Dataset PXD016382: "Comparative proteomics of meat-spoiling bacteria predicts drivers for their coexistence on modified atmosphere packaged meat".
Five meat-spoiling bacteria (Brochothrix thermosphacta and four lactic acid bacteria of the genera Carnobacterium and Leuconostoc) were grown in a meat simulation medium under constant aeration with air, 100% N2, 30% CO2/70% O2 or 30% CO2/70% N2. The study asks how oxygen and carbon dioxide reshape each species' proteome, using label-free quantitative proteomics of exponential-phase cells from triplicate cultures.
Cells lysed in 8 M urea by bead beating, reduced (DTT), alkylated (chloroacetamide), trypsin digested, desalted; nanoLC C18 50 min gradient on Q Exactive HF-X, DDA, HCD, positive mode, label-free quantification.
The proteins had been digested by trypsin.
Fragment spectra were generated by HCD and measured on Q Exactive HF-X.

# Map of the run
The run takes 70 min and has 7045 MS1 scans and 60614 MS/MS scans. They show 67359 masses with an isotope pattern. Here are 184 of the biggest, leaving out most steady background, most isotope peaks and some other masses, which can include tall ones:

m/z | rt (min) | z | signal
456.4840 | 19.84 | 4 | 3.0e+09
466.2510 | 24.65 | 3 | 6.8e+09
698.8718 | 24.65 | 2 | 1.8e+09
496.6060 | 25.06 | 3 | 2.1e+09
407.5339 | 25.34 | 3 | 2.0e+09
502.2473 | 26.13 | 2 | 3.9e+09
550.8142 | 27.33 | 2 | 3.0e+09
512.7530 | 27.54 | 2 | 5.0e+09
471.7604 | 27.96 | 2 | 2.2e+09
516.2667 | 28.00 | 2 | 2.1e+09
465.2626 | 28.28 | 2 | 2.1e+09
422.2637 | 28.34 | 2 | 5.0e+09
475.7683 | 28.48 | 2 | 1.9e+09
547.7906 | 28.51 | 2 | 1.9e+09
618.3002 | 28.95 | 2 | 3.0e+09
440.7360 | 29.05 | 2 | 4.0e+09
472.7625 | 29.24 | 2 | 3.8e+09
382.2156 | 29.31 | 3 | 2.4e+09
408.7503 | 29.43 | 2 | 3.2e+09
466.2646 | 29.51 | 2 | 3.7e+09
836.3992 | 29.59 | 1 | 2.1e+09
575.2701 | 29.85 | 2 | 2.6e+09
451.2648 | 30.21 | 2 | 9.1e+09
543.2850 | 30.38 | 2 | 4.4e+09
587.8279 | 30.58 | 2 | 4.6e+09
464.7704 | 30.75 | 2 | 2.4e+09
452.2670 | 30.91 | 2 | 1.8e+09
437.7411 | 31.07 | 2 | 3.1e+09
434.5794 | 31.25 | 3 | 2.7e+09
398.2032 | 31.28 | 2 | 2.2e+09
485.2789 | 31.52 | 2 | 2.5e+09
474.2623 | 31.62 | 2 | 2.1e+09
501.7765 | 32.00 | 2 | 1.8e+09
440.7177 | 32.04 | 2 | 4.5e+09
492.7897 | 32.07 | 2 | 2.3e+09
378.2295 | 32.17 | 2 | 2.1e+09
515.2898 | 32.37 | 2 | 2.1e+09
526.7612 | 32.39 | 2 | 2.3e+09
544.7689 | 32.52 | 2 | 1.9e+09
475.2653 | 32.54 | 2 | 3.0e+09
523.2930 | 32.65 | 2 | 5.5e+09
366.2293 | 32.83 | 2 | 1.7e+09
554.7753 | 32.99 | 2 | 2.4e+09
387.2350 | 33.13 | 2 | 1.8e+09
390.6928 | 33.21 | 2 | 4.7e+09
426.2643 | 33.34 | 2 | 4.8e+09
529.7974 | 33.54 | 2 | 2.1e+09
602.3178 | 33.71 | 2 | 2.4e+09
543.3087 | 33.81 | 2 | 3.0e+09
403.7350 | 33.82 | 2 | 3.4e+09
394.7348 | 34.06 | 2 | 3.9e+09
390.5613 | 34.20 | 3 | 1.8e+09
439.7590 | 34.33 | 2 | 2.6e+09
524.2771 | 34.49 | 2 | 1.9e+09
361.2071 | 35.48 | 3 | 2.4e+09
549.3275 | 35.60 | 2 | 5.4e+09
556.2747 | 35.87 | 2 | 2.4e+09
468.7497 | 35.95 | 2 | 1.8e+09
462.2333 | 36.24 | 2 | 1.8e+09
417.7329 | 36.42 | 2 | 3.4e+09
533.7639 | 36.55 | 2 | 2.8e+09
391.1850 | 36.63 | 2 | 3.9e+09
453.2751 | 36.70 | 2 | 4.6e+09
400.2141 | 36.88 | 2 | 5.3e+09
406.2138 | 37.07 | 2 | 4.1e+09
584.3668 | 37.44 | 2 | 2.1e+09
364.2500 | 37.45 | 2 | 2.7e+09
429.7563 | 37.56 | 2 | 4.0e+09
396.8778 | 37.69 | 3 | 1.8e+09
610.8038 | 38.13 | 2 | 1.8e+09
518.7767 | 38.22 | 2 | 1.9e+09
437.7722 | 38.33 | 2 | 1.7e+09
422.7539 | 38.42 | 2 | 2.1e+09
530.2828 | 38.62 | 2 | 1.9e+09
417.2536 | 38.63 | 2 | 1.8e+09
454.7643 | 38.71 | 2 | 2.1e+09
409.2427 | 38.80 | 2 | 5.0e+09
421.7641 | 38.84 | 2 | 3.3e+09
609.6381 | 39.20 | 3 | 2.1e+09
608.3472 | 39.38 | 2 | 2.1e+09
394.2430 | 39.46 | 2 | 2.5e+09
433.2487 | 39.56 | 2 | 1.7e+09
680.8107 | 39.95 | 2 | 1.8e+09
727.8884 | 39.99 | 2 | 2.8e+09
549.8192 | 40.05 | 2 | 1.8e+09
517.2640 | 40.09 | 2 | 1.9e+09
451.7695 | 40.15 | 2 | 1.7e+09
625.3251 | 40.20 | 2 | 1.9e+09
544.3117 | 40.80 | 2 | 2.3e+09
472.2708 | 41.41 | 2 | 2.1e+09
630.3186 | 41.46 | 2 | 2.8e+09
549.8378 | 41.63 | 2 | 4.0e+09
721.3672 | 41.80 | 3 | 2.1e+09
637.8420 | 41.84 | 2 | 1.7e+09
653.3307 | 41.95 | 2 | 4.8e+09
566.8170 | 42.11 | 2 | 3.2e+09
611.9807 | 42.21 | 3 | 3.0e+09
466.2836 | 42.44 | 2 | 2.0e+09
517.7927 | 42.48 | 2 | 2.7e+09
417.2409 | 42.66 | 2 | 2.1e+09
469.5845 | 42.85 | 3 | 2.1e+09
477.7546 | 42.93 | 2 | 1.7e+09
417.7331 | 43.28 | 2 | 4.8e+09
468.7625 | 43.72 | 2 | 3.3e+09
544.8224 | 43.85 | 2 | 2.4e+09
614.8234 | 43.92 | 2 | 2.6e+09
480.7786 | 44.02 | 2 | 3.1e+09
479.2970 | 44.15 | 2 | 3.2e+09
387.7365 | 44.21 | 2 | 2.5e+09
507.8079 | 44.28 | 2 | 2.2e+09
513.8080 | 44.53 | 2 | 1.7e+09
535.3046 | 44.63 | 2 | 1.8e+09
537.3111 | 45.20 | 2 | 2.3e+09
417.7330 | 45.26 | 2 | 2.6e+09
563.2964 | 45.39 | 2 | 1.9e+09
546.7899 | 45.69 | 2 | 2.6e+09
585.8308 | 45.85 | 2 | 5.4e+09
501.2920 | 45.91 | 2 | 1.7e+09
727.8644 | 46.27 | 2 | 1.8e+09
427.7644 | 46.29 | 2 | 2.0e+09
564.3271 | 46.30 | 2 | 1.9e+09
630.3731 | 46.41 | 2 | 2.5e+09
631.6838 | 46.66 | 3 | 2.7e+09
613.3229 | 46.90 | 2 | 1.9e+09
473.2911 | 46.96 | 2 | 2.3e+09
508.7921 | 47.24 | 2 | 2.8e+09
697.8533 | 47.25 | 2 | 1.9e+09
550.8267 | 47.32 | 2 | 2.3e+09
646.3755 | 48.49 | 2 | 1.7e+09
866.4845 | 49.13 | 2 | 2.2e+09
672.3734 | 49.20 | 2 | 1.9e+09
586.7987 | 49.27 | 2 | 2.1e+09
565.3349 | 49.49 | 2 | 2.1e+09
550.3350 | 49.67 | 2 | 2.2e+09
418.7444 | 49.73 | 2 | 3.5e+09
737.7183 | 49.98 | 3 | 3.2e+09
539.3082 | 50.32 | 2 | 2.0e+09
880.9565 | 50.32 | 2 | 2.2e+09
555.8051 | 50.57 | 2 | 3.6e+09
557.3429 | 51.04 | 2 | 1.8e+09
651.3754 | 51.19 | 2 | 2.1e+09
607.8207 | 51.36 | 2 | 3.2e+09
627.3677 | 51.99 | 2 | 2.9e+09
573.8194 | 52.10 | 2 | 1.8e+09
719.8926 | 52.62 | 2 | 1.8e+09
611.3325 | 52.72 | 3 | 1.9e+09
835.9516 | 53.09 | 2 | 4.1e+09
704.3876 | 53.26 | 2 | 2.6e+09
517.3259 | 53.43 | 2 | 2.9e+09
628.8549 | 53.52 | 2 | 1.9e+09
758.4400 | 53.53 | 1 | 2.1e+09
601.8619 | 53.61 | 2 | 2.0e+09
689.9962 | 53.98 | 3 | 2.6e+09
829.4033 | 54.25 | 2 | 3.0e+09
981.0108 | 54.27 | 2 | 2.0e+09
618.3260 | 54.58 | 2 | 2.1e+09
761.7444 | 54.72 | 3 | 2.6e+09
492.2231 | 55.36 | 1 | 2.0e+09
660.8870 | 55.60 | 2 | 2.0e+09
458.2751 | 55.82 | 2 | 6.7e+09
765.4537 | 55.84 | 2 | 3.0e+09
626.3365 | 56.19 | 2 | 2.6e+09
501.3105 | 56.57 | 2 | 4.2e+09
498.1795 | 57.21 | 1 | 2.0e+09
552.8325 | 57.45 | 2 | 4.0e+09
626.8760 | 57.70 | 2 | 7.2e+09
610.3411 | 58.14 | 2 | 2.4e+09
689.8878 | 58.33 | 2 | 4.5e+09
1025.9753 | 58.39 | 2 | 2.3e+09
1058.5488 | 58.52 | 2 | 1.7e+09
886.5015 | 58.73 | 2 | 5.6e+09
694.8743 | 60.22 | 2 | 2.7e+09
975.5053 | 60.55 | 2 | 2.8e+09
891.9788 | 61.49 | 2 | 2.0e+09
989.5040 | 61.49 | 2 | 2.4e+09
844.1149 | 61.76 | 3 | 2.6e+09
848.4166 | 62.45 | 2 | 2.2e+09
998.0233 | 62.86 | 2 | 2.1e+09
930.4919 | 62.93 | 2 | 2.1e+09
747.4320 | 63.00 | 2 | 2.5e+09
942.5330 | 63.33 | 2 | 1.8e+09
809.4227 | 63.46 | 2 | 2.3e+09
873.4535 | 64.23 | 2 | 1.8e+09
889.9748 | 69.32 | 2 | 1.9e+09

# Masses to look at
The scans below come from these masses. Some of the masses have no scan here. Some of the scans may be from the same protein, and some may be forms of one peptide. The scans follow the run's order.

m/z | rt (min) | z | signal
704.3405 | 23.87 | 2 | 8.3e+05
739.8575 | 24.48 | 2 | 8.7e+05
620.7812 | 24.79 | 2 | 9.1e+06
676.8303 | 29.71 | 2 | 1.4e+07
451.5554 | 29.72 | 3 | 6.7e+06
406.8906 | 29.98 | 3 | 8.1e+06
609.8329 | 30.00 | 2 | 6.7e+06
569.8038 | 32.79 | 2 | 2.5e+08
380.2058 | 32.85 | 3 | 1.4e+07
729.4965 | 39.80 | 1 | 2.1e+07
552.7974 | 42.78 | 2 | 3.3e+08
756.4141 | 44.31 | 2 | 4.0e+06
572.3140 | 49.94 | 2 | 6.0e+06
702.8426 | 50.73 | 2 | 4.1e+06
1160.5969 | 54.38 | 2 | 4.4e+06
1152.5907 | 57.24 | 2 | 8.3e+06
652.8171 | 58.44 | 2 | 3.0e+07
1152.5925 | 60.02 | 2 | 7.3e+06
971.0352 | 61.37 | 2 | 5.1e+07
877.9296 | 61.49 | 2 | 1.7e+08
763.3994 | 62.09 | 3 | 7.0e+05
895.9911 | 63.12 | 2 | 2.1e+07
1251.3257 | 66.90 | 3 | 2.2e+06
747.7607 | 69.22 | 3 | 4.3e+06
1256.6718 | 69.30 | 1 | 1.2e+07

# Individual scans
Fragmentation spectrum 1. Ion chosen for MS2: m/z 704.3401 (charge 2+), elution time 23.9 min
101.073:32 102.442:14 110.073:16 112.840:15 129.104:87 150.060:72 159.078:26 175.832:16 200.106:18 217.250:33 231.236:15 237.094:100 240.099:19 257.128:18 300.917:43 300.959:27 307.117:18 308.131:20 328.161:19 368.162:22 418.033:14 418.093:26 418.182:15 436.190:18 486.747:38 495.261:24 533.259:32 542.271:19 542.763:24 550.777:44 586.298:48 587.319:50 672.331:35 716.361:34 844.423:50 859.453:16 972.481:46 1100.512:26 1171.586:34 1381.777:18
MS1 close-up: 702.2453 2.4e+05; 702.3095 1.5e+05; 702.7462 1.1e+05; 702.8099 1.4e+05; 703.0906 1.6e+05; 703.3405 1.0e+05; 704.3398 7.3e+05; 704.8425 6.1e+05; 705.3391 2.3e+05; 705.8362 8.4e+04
Possible sequences:
1. KAGTTQEQQQASM - 0.99
Protein: Inner membrane protein translocase component YidC, OxaA protein (yidC, A0A9Q3SXJ5)
Peak annotations:
- y1, 150.060
- y2, 237.094
- y3, 308.131
- y4, 436.190
- b6, 587.319
- b7, 716.361
- b8, 844.423
- b9, 972.481
- b9++, 486.747
- b10++, 550.777
- b11, 1171.586
- b11++, 586.298
- y4-H2O, 418.182
- b10-NH3++, 542.271
- internal GT, 159.078
- internal QA, 200.106
- internal QQ, 257.128
- Q immonium, 101.073

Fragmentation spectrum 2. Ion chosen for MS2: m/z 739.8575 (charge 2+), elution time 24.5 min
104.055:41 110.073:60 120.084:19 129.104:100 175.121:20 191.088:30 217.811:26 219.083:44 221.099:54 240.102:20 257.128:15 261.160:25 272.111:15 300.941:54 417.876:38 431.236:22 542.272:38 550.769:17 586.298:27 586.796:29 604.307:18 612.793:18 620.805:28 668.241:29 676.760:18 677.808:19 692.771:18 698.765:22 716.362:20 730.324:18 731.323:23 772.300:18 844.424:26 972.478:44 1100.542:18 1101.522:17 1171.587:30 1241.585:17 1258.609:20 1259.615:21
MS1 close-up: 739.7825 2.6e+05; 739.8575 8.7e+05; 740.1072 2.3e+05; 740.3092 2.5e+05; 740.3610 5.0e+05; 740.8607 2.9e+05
Relative to scan 1, the neutral mass is about 71.03 Da heavier. The peaks in common include scan 1's b7, b8, b9, b10++, b11 and b11++. Shifted by that mass: that scan's y1 to 221.099 (y2 here).
Possible sequences:
1. KAGTTQEQQQASMA - 0.90
Protein: Inner membrane protein translocase component YidC, OxaA protein (yidC, A0A9Q3SXJ5)
Peak annotations:
- y2, 221.099
- b7, 716.362
- b8, 844.424
- b9, 972.478
- b10, 1100.542
- b10++, 550.769
- b11, 1171.587
- b11++, 586.298
- b12, 1258.609
- b10-NH3++, 542.272
- b12-NH3, 1241.585
- b12-H2O++, 620.805
- prec-NH3++, 731.323
- M immonium, 104.055
- b11++ isotope, 586.796
- b12 isotope, 1259.615

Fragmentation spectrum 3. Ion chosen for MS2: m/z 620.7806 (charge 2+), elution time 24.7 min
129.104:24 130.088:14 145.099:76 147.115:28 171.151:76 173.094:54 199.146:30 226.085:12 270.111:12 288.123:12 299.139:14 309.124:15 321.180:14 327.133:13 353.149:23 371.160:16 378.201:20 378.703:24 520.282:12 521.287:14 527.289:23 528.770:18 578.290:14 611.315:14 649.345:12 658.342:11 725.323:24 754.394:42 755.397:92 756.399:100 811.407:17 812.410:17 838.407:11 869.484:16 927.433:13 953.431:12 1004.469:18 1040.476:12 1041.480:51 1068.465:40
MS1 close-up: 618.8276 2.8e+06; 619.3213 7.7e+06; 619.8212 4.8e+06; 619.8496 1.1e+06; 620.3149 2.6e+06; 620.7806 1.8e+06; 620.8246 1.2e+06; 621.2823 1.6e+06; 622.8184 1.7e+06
Possible sequences:
1. TADDLM[+15.9949]QESSK - 0.99
Protein: Inner membrane protein translocase component YidC, OxaA protein (yidC, A0A9Q3SXJ5)
Peak annotations:
- y1, 147.115
- y3, 321.180
- y5, 578.290
- y6, 725.323
- y7, 838.407
- y8, 953.431
- y9, 1068.465
- b2, 173.094
- b3, 288.123
- y1-H2O, 129.104
- y1-NH3, 130.088
- y9-CH4SO, 1004.469
- b3-H2O, 270.111
- a2, 145.099

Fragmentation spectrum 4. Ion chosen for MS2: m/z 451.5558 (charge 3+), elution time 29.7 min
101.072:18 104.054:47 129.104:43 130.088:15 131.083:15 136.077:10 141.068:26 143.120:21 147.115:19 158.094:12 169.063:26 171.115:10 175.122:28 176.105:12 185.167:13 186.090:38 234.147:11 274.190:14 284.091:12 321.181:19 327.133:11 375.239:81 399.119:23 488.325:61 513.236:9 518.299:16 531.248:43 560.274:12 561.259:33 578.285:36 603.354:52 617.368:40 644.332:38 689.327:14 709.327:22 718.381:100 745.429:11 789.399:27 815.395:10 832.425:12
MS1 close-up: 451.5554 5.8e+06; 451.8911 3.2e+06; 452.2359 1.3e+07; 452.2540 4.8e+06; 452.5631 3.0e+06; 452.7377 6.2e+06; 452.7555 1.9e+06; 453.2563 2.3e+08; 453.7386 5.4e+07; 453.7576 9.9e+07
Compared with scan 3, the neutral mass is about 112.10 Da heavier. Shared peaks include scan 3's y1, y3 and y5.
Possible sequences:
1. KTADDLMQESSK - 0.99
Protein: Inner membrane protein translocase component YidC, OxaA protein (yidC, A0A9Q3SXJ5)
Peak annotations:
- y1, 147.115
- y2, 234.147
- y3, 321.181
- y5, 578.285
- y6, 709.327
- b5, 531.248
- b6, 644.332
- y1-H2O, 129.104
- y1-NH3, 130.088
- y5-H2O, 560.274
- y5-NH3, 561.259
- b5-H2O, 513.236
- Q immonium, 101.072
- M immonium, 104.054
Further peaks fit a co-eluting peptide: ANDDITVR, 2+, precursor 452.24. Ions: y1 175.122, b2 186.090, y2 274.190, y3 375.239, y4 488.325, y5 603.354, y6 718.381, y7 832.425

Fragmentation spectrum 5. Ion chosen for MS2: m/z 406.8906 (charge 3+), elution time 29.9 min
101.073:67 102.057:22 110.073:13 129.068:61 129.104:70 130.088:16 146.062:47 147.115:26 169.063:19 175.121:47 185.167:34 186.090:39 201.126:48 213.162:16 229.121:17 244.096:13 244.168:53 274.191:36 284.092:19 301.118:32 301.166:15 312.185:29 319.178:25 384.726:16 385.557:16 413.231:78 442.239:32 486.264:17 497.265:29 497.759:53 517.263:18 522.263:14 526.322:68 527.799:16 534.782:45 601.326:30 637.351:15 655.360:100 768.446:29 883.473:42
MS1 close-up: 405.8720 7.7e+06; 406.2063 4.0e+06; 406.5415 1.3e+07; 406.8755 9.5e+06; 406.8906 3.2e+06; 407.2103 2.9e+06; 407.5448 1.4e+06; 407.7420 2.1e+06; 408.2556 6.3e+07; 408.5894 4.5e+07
Possible sequences:
1. M[+15.9949]QTLKPEIDK - 0.60
2. other - 0.40
Protein: Inner membrane protein translocase component YidC, OxaA protein (yidC, A0A9Q3SXJ5), if the peptide is right
Peak annotations:
- y1, 147.115
- y5, 601.326
- y5++, 301.166
- y1-H2O, 129.104
- y1-NH3, 130.088
- y4-H2O, 486.264
- y9-NH3++, 527.799

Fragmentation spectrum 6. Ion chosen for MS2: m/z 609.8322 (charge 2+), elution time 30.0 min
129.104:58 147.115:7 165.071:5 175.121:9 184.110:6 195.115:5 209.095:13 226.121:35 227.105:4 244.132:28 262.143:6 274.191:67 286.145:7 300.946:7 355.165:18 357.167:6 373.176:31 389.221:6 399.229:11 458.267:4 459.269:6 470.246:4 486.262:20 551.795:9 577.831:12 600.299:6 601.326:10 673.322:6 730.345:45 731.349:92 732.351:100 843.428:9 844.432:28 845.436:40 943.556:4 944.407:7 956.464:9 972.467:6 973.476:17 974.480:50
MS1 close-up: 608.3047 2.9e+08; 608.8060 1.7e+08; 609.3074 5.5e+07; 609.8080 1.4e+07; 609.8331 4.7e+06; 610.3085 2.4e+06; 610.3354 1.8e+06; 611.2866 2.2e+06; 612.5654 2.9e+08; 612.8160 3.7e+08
Possible sequences:
1. M[+15.9949]QTLKPEIDK - 0.90
Protein: Inner membrane protein translocase component YidC, OxaA protein (yidC, A0A9Q3SXJ5)
Peak annotations:
- y1, 147.115
- y2, 262.143
- y5, 601.326
- y8, 943.556
- b7, 844.432
- y1-H2O, 129.104
- y2-H2O, 244.132
- y4-H2O, 486.262
- prec-CH4SO++, 577.831
Further peaks fit a co-eluting peptide: DKELPEDDVR, 2+, precursor 608.30. Ions: y1 175.121, y2 274.191, b3 373.176, y3 389.221, y6 730.345, y7 843.428

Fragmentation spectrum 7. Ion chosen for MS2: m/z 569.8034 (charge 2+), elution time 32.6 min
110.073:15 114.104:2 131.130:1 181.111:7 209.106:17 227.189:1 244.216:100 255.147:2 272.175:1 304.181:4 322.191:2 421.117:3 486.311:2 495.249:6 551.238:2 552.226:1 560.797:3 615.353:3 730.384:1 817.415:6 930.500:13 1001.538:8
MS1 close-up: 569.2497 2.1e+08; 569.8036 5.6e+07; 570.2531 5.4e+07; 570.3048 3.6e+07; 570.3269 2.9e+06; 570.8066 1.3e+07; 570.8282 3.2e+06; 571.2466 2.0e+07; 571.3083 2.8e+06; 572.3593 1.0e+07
Possible sequences:
1. HALSDETLPR - 0.99
Protein: NADH-dependent butanol dehydrogenase A (C122C_1198, A0ABM9UZW7)
Peak annotations:
- y2, 272.175
- y4, 486.311
- y5, 615.353
- y6, 730.384
- y7, 817.415
- y8, 930.500
- y9, 1001.538
- b2, 209.106
- b3, 322.191
- y2-NH3, 255.147
- b3-H2O, 304.181
- a2, 181.111
- prec-H2O++, 560.797
- H immonium, 110.073

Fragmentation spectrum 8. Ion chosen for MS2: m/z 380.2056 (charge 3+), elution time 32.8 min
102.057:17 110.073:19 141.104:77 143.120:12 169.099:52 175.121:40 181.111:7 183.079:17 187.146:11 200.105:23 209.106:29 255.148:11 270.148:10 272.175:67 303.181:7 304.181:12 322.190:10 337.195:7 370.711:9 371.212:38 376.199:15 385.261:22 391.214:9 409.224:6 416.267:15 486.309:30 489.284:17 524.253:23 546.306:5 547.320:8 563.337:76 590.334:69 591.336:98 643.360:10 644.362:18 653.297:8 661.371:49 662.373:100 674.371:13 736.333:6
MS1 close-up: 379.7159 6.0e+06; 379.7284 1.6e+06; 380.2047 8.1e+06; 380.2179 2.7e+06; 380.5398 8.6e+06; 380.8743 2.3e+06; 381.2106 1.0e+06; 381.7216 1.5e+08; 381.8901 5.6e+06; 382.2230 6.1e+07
The same neutral mass as scan 7, in a different charge state and at about the same time. The peaks in common include that scan's b2, b3, y2 and y4.
Possible sequences:
1. HALSDETLPR - 0.99
Protein: NADH-dependent butanol dehydrogenase A (C122C_1198, A0ABM9UZW7)
Peak annotations:
- y1, 175.121
- y2, 272.175
- y3, 385.261
- y4, 486.309
- b2, 209.106
- b3, 322.190
- b4, 409.224
- b5, 524.253
- b6, 653.297
- y2-NH3, 255.148
- b3-H2O, 304.181
- b4-H2O, 391.214
- b7-H2O, 736.333
- a2, 181.111
- E immonium, 102.057
- H immonium, 110.073

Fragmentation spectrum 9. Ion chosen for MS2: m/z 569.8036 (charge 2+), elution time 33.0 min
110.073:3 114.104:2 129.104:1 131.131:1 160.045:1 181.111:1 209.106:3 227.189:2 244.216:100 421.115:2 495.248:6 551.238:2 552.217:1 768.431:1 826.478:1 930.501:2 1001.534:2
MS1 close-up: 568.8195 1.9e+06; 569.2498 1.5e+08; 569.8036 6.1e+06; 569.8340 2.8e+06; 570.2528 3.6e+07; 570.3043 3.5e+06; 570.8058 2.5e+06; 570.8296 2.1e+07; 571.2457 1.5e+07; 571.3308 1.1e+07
The same precursor as scan 7 and at about the same time. Shared peaks include that scan's b2, y8 and y9.
Possible sequences:
1. HALSDETLPR - 0.60
2. other - 0.40
Protein: NADH-dependent butanol dehydrogenase A (C122C_1198, A0ABM9UZW7), if the peptide is right
Peak annotations:
- y8, 930.501
- y9, 1001.534
- b2, 209.106
- a2, 181.111
- H immonium, 110.073

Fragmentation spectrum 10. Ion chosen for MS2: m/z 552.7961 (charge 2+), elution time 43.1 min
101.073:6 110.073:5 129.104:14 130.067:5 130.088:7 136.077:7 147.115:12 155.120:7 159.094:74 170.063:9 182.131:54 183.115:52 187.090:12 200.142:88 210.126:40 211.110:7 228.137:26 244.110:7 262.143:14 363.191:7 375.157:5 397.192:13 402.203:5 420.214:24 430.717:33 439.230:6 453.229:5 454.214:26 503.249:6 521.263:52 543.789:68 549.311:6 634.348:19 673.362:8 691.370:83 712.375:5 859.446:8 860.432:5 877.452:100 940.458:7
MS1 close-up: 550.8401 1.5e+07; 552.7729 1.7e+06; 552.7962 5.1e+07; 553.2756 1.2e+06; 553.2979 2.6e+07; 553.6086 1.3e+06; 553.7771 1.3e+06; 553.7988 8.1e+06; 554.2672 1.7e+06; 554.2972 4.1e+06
Possible sequences:
1. QVWGLTGTDK - 0.99
Protein: NADH-dependent butanol dehydrogenase A (C122C_1198, A0ABM9UZW7)
Peak annotations:
- y1, 147.115
- y2, 262.143
- y3, 363.191
- y4, 420.214
- y5, 521.263
- y6, 634.348
- y7, 691.370
- y8, 877.452
- y8++, 439.230
- b2, 228.137
- y1-H2O, 129.104
- y1-NH3, 130.088
- y4-H2O, 402.203
- y5-H2O, 503.249
- y7-H2O, 673.362
- y8-H2O, 859.446
- y8-NH3, 860.432
- y8-NH3++, 430.717
- b2-H2O, 210.126
- b2-NH3, 211.110
- b3-NH3, 397.192
- b4-H2O, 453.229
- b4-NH3, 454.214
- b9-H2O, 940.458
- a1, 101.073
- a2, 200.142
- prec-H2O++, 543.789
- internal WG, 244.110
- internal TGTD, 375.157
- W immonium, 159.094

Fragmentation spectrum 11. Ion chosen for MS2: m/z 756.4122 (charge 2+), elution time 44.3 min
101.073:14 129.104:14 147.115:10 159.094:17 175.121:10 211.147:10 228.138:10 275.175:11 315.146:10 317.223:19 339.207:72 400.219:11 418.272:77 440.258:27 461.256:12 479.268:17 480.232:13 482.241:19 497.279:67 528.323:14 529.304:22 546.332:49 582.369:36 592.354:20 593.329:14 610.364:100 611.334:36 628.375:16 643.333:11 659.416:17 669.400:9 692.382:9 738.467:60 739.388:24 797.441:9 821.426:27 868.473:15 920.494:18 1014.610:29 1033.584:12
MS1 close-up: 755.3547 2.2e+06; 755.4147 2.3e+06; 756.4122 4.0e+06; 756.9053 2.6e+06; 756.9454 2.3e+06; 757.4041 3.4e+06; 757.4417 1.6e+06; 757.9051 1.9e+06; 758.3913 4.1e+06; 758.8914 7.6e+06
Possible sequences: unidentified

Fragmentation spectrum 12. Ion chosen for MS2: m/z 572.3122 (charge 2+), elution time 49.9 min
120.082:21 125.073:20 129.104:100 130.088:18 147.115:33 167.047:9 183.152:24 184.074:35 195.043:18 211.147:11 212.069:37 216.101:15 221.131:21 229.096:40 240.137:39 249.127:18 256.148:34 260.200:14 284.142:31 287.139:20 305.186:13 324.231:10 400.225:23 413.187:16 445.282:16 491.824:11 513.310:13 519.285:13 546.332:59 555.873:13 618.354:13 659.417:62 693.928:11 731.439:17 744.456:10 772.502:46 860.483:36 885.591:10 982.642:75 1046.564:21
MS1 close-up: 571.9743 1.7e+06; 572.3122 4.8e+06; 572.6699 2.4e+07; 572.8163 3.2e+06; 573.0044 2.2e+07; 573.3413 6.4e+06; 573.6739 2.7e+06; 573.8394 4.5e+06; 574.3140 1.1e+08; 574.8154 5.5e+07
Possible sequences:
1. PWELVVDSAK - 0.99
Protein: NADH-dependent butanol dehydrogenase A (C122C_1198, A0ABM9UZW7)
Peak annotations:
- y1, 147.115
- y3, 305.186
- y5, 519.285
- y6, 618.354
- y7, 731.439
- y8, 860.483
- y9, 1046.564
- b2, 284.142
- b3, 413.187
- y1-H2O, 129.104
- y1-NH3, 130.088
- a2, 256.148

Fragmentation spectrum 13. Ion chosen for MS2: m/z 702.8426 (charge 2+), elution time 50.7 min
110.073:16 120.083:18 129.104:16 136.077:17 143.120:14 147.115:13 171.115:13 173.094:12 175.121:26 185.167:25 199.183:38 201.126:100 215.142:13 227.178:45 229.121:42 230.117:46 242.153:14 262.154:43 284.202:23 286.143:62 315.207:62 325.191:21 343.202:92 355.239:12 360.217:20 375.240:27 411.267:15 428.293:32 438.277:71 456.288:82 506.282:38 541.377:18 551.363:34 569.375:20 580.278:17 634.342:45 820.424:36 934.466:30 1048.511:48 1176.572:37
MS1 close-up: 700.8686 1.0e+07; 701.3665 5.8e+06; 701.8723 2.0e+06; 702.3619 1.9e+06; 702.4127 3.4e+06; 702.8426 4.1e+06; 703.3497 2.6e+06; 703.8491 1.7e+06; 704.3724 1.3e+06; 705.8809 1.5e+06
Possible sequences:
1. DLGANNWQMISR - 0.45
2. DLGANNWQMLSR - 0.45
Protein: ABC transporter permease (KIJ12_02690, A0A9Q3SXM8)
Peak annotations under the best match:
- y1, 175.121
- y2, 262.154
- y3, 375.240
- y4, 506.282
- y5, 634.342
- y6, 820.424
- y7, 934.466
- y8, 1048.511
- y10, 1176.572
- b2, 229.121
- b3, 286.143
- y10-NH3++, 580.278
- a2, 201.126
- internal LG-CO, 143.120
- internal LG, 171.115
- internal LGA, 242.153

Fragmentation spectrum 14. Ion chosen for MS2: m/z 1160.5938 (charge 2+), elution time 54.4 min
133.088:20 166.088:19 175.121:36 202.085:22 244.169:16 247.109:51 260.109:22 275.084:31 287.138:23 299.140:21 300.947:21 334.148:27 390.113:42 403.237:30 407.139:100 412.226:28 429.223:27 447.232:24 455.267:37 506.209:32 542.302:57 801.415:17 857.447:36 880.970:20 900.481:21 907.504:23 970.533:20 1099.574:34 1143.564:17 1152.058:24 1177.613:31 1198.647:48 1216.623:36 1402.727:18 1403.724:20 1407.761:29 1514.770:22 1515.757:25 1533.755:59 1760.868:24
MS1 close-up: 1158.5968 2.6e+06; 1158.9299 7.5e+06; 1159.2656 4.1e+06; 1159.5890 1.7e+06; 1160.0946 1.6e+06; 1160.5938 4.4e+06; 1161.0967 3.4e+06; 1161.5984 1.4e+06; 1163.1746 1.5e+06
Possible sequences:
1. VM[+15.9949]SLLSDM[+15.9949]NVVELSEVSPNPK - 0.99
Protein: NADH-dependent butanol dehydrogenase A (C122C_1198, A0ABM9UZW7)
Peak annotations:
- y2, 244.169
- y4, 455.267
- y5, 542.302
- y8, 857.447
- y9, 970.533
- y10, 1099.574
- y11, 1198.647
- y16, 1760.868
- b3, 334.148
- b4, 447.232
- b4-H2O, 429.223
- b14-NH3, 1533.755
- internal SPN, 299.140

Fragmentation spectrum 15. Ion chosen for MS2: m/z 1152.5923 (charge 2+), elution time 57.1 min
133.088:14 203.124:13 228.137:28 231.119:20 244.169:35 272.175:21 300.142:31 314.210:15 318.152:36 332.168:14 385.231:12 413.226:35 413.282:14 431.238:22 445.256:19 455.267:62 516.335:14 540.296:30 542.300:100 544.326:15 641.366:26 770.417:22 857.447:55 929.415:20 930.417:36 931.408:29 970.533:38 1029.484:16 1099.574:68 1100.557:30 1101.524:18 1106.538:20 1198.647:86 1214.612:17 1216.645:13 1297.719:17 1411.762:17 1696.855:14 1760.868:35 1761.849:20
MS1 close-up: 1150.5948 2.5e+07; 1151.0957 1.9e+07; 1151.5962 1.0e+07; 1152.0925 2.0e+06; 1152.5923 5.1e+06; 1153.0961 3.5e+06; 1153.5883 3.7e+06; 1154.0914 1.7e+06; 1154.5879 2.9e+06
Relative to scan 14, the neutral mass is about 16.00 Da lighter. The peaks in common include scan 14's y2, y4, y5, y8, y9, y10, y11 and y16. Moved by the same mass: scan 14's b3 to 318.152, b4 to 431.238.
Possible sequences:
1. VMSLLSDM[+15.9949]NVVELSEVSPNPK - 0.99
Protein: NADH-dependent butanol dehydrogenase A (C122C_1198, A0ABM9UZW7)
Peak annotations:
- y2, 244.169
- y4, 455.267
- y5, 542.300
- y6, 641.366
- y7, 770.417
- y8, 857.447
- y9, 970.533
- y10, 1099.574
- y11, 1198.647
- y12, 1297.719
- y13, 1411.762
- y16, 1760.868
- b2, 231.119
- b3, 318.152
- b4, 431.238
- b5, 544.326
- b10, 1106.538
- y16-CH4SO, 1696.855
- b3-H2O, 300.142
- b4-H2O, 413.226
- a2, 203.124
- internal SLL, 314.210
- internal MSL, 332.168
- internal MSLL, 445.256

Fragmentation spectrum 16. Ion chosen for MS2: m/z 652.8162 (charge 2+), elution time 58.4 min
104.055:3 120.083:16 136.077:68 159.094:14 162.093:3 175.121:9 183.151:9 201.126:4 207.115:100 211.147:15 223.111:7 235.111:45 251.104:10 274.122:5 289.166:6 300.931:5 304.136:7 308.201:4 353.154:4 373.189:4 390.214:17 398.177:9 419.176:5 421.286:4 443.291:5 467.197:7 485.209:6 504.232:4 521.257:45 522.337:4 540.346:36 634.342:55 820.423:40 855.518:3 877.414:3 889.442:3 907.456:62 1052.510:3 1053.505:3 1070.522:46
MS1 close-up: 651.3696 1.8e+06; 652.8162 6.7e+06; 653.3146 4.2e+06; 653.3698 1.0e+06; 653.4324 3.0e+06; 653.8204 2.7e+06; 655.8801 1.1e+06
Possible sequences:
1. SFYSWLMTNR - 0.99
Protein: UPF0346 protein KII88_06215 (KII88_06215, A0AB35FZN5)
Peak annotations:
- y1, 175.121
- y2, 289.166
- y3, 390.214
- y4, 521.257
- y5, 634.342
- y6, 820.423
- y7, 907.456
- y8, 1070.522
- b2, 235.111
- b3, 398.177
- b4, 485.209
- y3-NH3, 373.189
- y4-NH3, 504.232
- y7-H2O, 889.442
- y8-H2O, 1052.510
- b4-H2O, 467.197
- a2, 207.115
- internal YS-CO, 223.111
- internal YS, 251.104
- internal SW, 274.122
- M immonium, 104.055
- F immonium, 120.083
- Y immonium, 136.077
- W immonium, 159.094
- y8-H2O isotope, 1053.505

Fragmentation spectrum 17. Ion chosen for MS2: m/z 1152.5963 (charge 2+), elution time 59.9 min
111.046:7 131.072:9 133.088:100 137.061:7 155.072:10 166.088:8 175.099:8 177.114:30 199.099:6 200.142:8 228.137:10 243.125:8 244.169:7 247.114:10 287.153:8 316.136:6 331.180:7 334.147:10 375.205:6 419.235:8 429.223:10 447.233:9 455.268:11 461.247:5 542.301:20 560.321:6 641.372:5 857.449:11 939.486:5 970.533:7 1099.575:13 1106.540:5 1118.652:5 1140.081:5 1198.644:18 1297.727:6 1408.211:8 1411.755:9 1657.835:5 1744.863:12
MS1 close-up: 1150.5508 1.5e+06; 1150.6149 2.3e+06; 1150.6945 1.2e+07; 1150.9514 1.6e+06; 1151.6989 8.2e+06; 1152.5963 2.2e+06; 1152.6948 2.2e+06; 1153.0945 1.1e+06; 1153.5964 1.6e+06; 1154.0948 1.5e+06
The same precursor as scan 15, but 3 min later. A modification may sit on another residue here, which would move the fragments between the two sites. Recurring here: scan 15's y5, y6, y8, y9, y10, y11, y12 and y13.
Possible sequences:
1. VM[+15.9949]SLLSDMNVVELSEVSPNPK - 0.99
Protein: NADH-dependent butanol dehydrogenase A (C122C_1198, A0ABM9UZW7)
Peak annotations:
- y2, 244.169
- y4, 455.268
- y5, 542.301
- y6, 641.372
- y8, 857.449
- y9, 970.533
- y10, 1099.575
- y11, 1198.644
- y12, 1297.727
- y13, 1411.755
- y15, 1657.835
- y16, 1744.863
- b2, 247.114
- b3, 334.147
- b4, 447.233
- b5, 560.321
- b10, 1106.540
- b3-H2O, 316.136
- b4-H2O, 429.223
- a4, 419.235
- internal M[+15.9949]SLL, 461.247

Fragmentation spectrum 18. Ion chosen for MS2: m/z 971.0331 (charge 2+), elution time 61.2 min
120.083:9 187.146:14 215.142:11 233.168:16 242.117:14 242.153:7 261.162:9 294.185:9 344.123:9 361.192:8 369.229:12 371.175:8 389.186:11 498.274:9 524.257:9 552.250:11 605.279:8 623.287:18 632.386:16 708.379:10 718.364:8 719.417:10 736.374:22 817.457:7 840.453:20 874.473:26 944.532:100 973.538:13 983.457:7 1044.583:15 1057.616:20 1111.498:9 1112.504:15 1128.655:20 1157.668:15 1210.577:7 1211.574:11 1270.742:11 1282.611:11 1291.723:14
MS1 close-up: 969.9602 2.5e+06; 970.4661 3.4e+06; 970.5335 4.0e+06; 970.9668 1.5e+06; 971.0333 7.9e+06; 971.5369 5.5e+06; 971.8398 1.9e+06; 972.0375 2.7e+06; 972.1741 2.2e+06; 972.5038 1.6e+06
Possible sequences:
1. NNDIDVILAVGGGSVIDAAK - 0.90
Protein: NADH-dependent butanol dehydrogenase A (C122C_1198, A0ABM9UZW7)
Peak annotations:
- y9, 817.457
- y10, 874.473
- y11, 973.538
- y12, 1044.583
- y13, 1157.668
- y14, 1270.742
- b3, 344.123
Further peaks fit a co-eluting peptide: IFPGSFYALPQSPQLFK, 2+, precursor 970.53. Ions: b2 261.162, y2 294.185, y5 632.386, y6 719.417, y8 944.532, y9 1057.616, y10 1128.655, y11 1291.723

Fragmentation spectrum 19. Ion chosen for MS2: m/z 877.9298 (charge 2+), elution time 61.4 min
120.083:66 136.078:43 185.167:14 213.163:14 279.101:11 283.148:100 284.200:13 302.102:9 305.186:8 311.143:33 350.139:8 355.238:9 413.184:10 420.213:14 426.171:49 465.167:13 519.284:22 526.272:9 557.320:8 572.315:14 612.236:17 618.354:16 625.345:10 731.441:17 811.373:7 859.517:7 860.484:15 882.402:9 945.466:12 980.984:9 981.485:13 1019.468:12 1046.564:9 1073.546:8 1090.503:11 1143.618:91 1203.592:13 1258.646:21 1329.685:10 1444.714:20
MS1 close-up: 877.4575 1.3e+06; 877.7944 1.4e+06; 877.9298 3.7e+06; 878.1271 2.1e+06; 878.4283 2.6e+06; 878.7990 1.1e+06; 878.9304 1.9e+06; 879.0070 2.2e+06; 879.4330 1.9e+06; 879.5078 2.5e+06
Against scan 12, the neutral mass is about 611.24 Da heavier. Recurring here: that scan's y3, y5, y6, y7, y8 and y9.
Possible sequences:
1. FYDADPWELVVDSAK - 0.99
Protein: NADH-dependent butanol dehydrogenase A (C122C_1198, A0ABM9UZW7)
Peak annotations:
- y3, 305.186
- y4, 420.213
- y5, 519.284
- y6, 618.354
- y7, 731.441
- y8, 860.484
- y9, 1046.564
- y10, 1143.618
- y10++, 572.315
- y11, 1258.646
- y12, 1329.685
- y13, 1444.714
- b2, 311.143
- b3, 426.171
- b5, 612.236
- a2, 283.148
- internal YD, 279.101
- internal DAD, 302.102
- internal YDA, 350.139
- internal PWE, 413.184
- internal YDAD, 465.167
- internal PWEL, 526.272
- internal PWELV, 625.345
- F immonium, 120.083
- Y immonium, 136.078
Further peaks fit a co-eluting peptide: IVAAMALAGSENSLVLAHAAYDETGR, 3+, precursor 877.46. Ions: b2 213.163, b3 284.200, b4 355.238, b6 557.320, y7 811.373, y8 882.402, y9 1019.468, y10 1090.503, y11 1203.592

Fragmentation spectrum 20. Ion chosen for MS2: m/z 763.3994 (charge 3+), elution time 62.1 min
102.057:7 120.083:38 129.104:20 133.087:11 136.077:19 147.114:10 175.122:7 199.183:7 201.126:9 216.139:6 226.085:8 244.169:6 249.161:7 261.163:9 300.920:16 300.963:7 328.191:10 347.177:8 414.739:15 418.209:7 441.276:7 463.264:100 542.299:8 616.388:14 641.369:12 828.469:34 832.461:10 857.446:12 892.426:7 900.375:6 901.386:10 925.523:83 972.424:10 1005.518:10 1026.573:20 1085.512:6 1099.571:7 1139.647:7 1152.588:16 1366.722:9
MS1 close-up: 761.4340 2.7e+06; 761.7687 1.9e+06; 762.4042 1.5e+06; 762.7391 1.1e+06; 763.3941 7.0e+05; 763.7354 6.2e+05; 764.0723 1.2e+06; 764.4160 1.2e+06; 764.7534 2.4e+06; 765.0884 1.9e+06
Relative to scan 15, this peptide measures about 15.99 Da lighter. Recurring here: that scan's y2, y5, y6, y8 and y10.
Possible sequences:
1. VMSLLSDMNVVELSEVSPNPK - 0.90
Protein: NADH-dependent butanol dehydrogenase A (C122C_1198, A0ABM9UZW7)
Peak annotations:
- y1, 147.114
- y2, 244.169
- y5, 542.299
- y6, 641.369
- y8, 857.446
- y10, 1099.571
- y1-H2O, 129.104
- E immonium, 102.057

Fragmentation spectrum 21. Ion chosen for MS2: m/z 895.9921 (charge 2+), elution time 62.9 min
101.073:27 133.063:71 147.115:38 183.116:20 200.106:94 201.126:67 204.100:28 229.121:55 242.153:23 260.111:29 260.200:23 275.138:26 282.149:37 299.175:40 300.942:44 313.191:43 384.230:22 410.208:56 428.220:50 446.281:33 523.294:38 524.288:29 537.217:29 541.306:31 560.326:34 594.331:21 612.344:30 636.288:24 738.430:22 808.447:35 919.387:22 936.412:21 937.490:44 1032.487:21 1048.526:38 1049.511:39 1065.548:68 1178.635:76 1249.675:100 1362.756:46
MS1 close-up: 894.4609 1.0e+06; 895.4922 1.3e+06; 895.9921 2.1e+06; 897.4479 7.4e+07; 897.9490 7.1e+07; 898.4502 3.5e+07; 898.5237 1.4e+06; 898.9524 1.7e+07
Possible sequences:
1. EVAQLAIQETFNWIK isolated at M+1 - 0.99
Protein: NADH-dependent butanol dehydrogenase A (C122C_1198, A0ABM9UZW7)
Peak annotations:
- y1, 147.115
- y2, 260.200
- y3, 446.281
- y4, 560.326
- y6, 808.447
- y7, 937.490
- y8, 1065.548
- y9, 1178.635
- y10, 1249.675
- y11, 1362.756
- b2, 229.121
- b4, 428.220
- b5, 541.306
- b6, 612.344
- y8-NH3, 1048.526
- b3-H2O, 282.149
- b4-H2O, 410.208
- b5-H2O, 523.294
- b6-H2O, 594.331
- a2, 201.126
- internal AQ, 200.106
- internal QL, 242.153
- internal VAQ, 299.175
- internal AQL, 313.191
- internal AQLA, 384.230
- Q immonium, 101.073

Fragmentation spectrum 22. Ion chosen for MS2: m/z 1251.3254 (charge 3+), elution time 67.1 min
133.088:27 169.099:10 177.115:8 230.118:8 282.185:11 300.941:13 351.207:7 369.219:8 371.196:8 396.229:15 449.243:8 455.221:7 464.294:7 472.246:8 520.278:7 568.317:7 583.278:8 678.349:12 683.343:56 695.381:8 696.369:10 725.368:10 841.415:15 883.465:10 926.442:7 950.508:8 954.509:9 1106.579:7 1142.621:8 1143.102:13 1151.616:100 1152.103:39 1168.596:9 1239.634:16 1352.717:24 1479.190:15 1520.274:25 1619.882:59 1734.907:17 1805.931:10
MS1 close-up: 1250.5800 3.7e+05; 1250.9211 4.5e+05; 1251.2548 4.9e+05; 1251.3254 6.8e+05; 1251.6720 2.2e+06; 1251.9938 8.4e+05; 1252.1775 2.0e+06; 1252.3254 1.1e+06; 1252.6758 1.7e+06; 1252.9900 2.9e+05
Possible sequences:
1. QTIEQLPLVDILTLSATGTEMNTGSVISNPDTHQK - 0.60
2. other - 0.40
Protein: NADH-dependent butanol dehydrogenase A (C122C_1198, A0ABM9UZW7), if the peptide is right
Peak annotations:
- y6, 725.368
- y8, 926.442
- y29++, 1520.274
- b2, 230.118
- b4, 472.246
- y13-H2O++, 683.343
- b4-NH3, 455.221
- b5-NH3, 583.278
- b6-H2O, 695.381
- b6-NH3, 696.369
- internal IEQ, 371.196

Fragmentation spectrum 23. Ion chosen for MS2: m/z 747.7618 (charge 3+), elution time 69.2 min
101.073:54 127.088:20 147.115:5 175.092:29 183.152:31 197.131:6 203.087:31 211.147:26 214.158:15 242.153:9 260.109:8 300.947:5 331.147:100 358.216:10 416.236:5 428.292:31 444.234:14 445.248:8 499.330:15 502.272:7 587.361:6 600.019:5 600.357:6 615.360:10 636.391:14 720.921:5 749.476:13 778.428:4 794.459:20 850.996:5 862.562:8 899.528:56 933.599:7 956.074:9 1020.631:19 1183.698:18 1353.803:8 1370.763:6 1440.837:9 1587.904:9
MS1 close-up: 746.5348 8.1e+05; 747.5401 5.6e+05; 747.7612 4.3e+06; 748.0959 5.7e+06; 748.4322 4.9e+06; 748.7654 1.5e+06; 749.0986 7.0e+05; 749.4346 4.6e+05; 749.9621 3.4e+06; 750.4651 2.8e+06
Possible sequences:
1. AMQLPIFSGLYSAILHAPALK - 0.99
Protein: Inner membrane protein translocase component YidC, OxaA protein (yidC, A0A9Q3SXJ5)
Peak annotations:
- y1, 147.115
- y4, 428.292
- y5, 499.330
- y6, 636.391
- y7, 749.476
- y8, 862.562
- y9, 933.599
- y10, 1020.631
- y11, 1183.698
- y13, 1353.803
- y14, 1440.837
- y14++, 720.921
- y15, 1587.904
- y15++, 794.459
- y16++, 850.996
- y17++, 899.528
- y18++, 956.074
- b2, 203.087
- b3, 331.147
- b4, 444.234
- a2, 175.092
- a4, 416.236
- internal LP-CO, 183.152
- internal LP, 211.147
- internal QL-CO, 214.158
- internal QL, 242.153
- internal MQ, 260.109
- internal PIF, 358.216
- internal PIFS, 445.248
- internal PIFSG, 502.272
- internal PIFSGL, 615.360
- Q immonium, 101.073

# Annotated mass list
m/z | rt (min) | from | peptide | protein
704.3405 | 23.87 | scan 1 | KAGTTQEQQQASM | yidC
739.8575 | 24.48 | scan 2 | KAGTTQEQQQASMA | yidC
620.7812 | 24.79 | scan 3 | TADDLM[+15.9949]QESSK | yidC
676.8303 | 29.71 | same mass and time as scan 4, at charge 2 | KTADDLMQESSK | yidC
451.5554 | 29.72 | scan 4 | KTADDLMQESSK | yidC
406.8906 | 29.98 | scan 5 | M[+15.9949]QTLKPEIDK (uncertain) | yidC, if the peptide is right
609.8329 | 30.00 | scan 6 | M[+15.9949]QTLKPEIDK | yidC
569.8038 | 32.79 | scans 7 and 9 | HALSDETLPR | NADH-dependent butanol dehydrogenase A (A0ABM9UZW7)
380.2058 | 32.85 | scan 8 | HALSDETLPR | NADH-dependent butanol dehydrogenase A (A0ABM9UZW7)
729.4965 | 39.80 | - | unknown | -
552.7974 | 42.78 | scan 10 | QVWGLTGTDK | NADH-dependent butanol dehydrogenase A (A0ABM9UZW7)
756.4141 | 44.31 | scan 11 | unknown | -
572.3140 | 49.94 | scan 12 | PWELVVDSAK | NADH-dependent butanol dehydrogenase A (A0ABM9UZW7)
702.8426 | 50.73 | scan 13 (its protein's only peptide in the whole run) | DLGANNWQMISR (I or L uncertain) | ABC transporter permease (A0A9Q3SXM8) (rests on one peptide)
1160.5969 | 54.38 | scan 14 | VM[+15.9949]SLLSDM[+15.9949]NVVELSEVSPNPK | NADH-dependent butanol dehydrogenase A (A0ABM9UZW7)
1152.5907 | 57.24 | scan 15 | VMSLLSDM[+15.9949]NVVELSEVSPNPK | NADH-dependent butanol dehydrogenase A (A0ABM9UZW7)
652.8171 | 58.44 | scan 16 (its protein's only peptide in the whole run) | SFYSWLMTNR | UPF0346 protein KII88_06215 (A0AB35FZN5) (rests on one peptide)
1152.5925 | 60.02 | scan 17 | VM[+15.9949]SLLSDMNVVELSEVSPNPK | NADH-dependent butanol dehydrogenase A (A0ABM9UZW7)
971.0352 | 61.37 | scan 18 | NNDIDVILAVGGGSVIDAAK | NADH-dependent butanol dehydrogenase A (A0ABM9UZW7)
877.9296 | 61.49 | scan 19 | FYDADPWELVVDSAK | NADH-dependent butanol dehydrogenase A (A0ABM9UZW7)
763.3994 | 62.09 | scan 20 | VMSLLSDMNVVELSEVSPNPK | NADH-dependent butanol dehydrogenase A (A0ABM9UZW7)
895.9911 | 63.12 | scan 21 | EVAQLAIQETFNWIK isolated at M+1 | NADH-dependent butanol dehydrogenase A (A0ABM9UZW7)
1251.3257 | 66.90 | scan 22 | QTIEQLPLVDILTLSATGTEMNTGSVISNPDTHQK (uncertain) | NADH-dependent butanol dehydrogenase A (A0ABM9UZW7), if the peptide is right
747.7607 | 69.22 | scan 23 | AMQLPIFSGLYSAILHAPALK | yidC
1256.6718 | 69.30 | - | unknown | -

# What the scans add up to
- Scans 1, 2, 3, 4, 6 and 23: 6 peptides of Inner membrane protein translocase component YidC, OxaA protein (yidC, A0A9Q3SXJ5). These scans cover residues 88-97, 104-117, 139-159 and 261-272 of its 305 residues. Scan 5 may belong here too.
- Scans 7, 8, 10, 12, 14, 15, 17, 18, 19, 20 and 21: 7 peptides of NADH-dependent butanol dehydrogenase A (C122C_1198, A0ABM9UZW7). These scans cover residues 53-73, 86-105, 112-126, 295-304 and 311-335 of its 395 residues. Scans 9 and 22 may belong here too.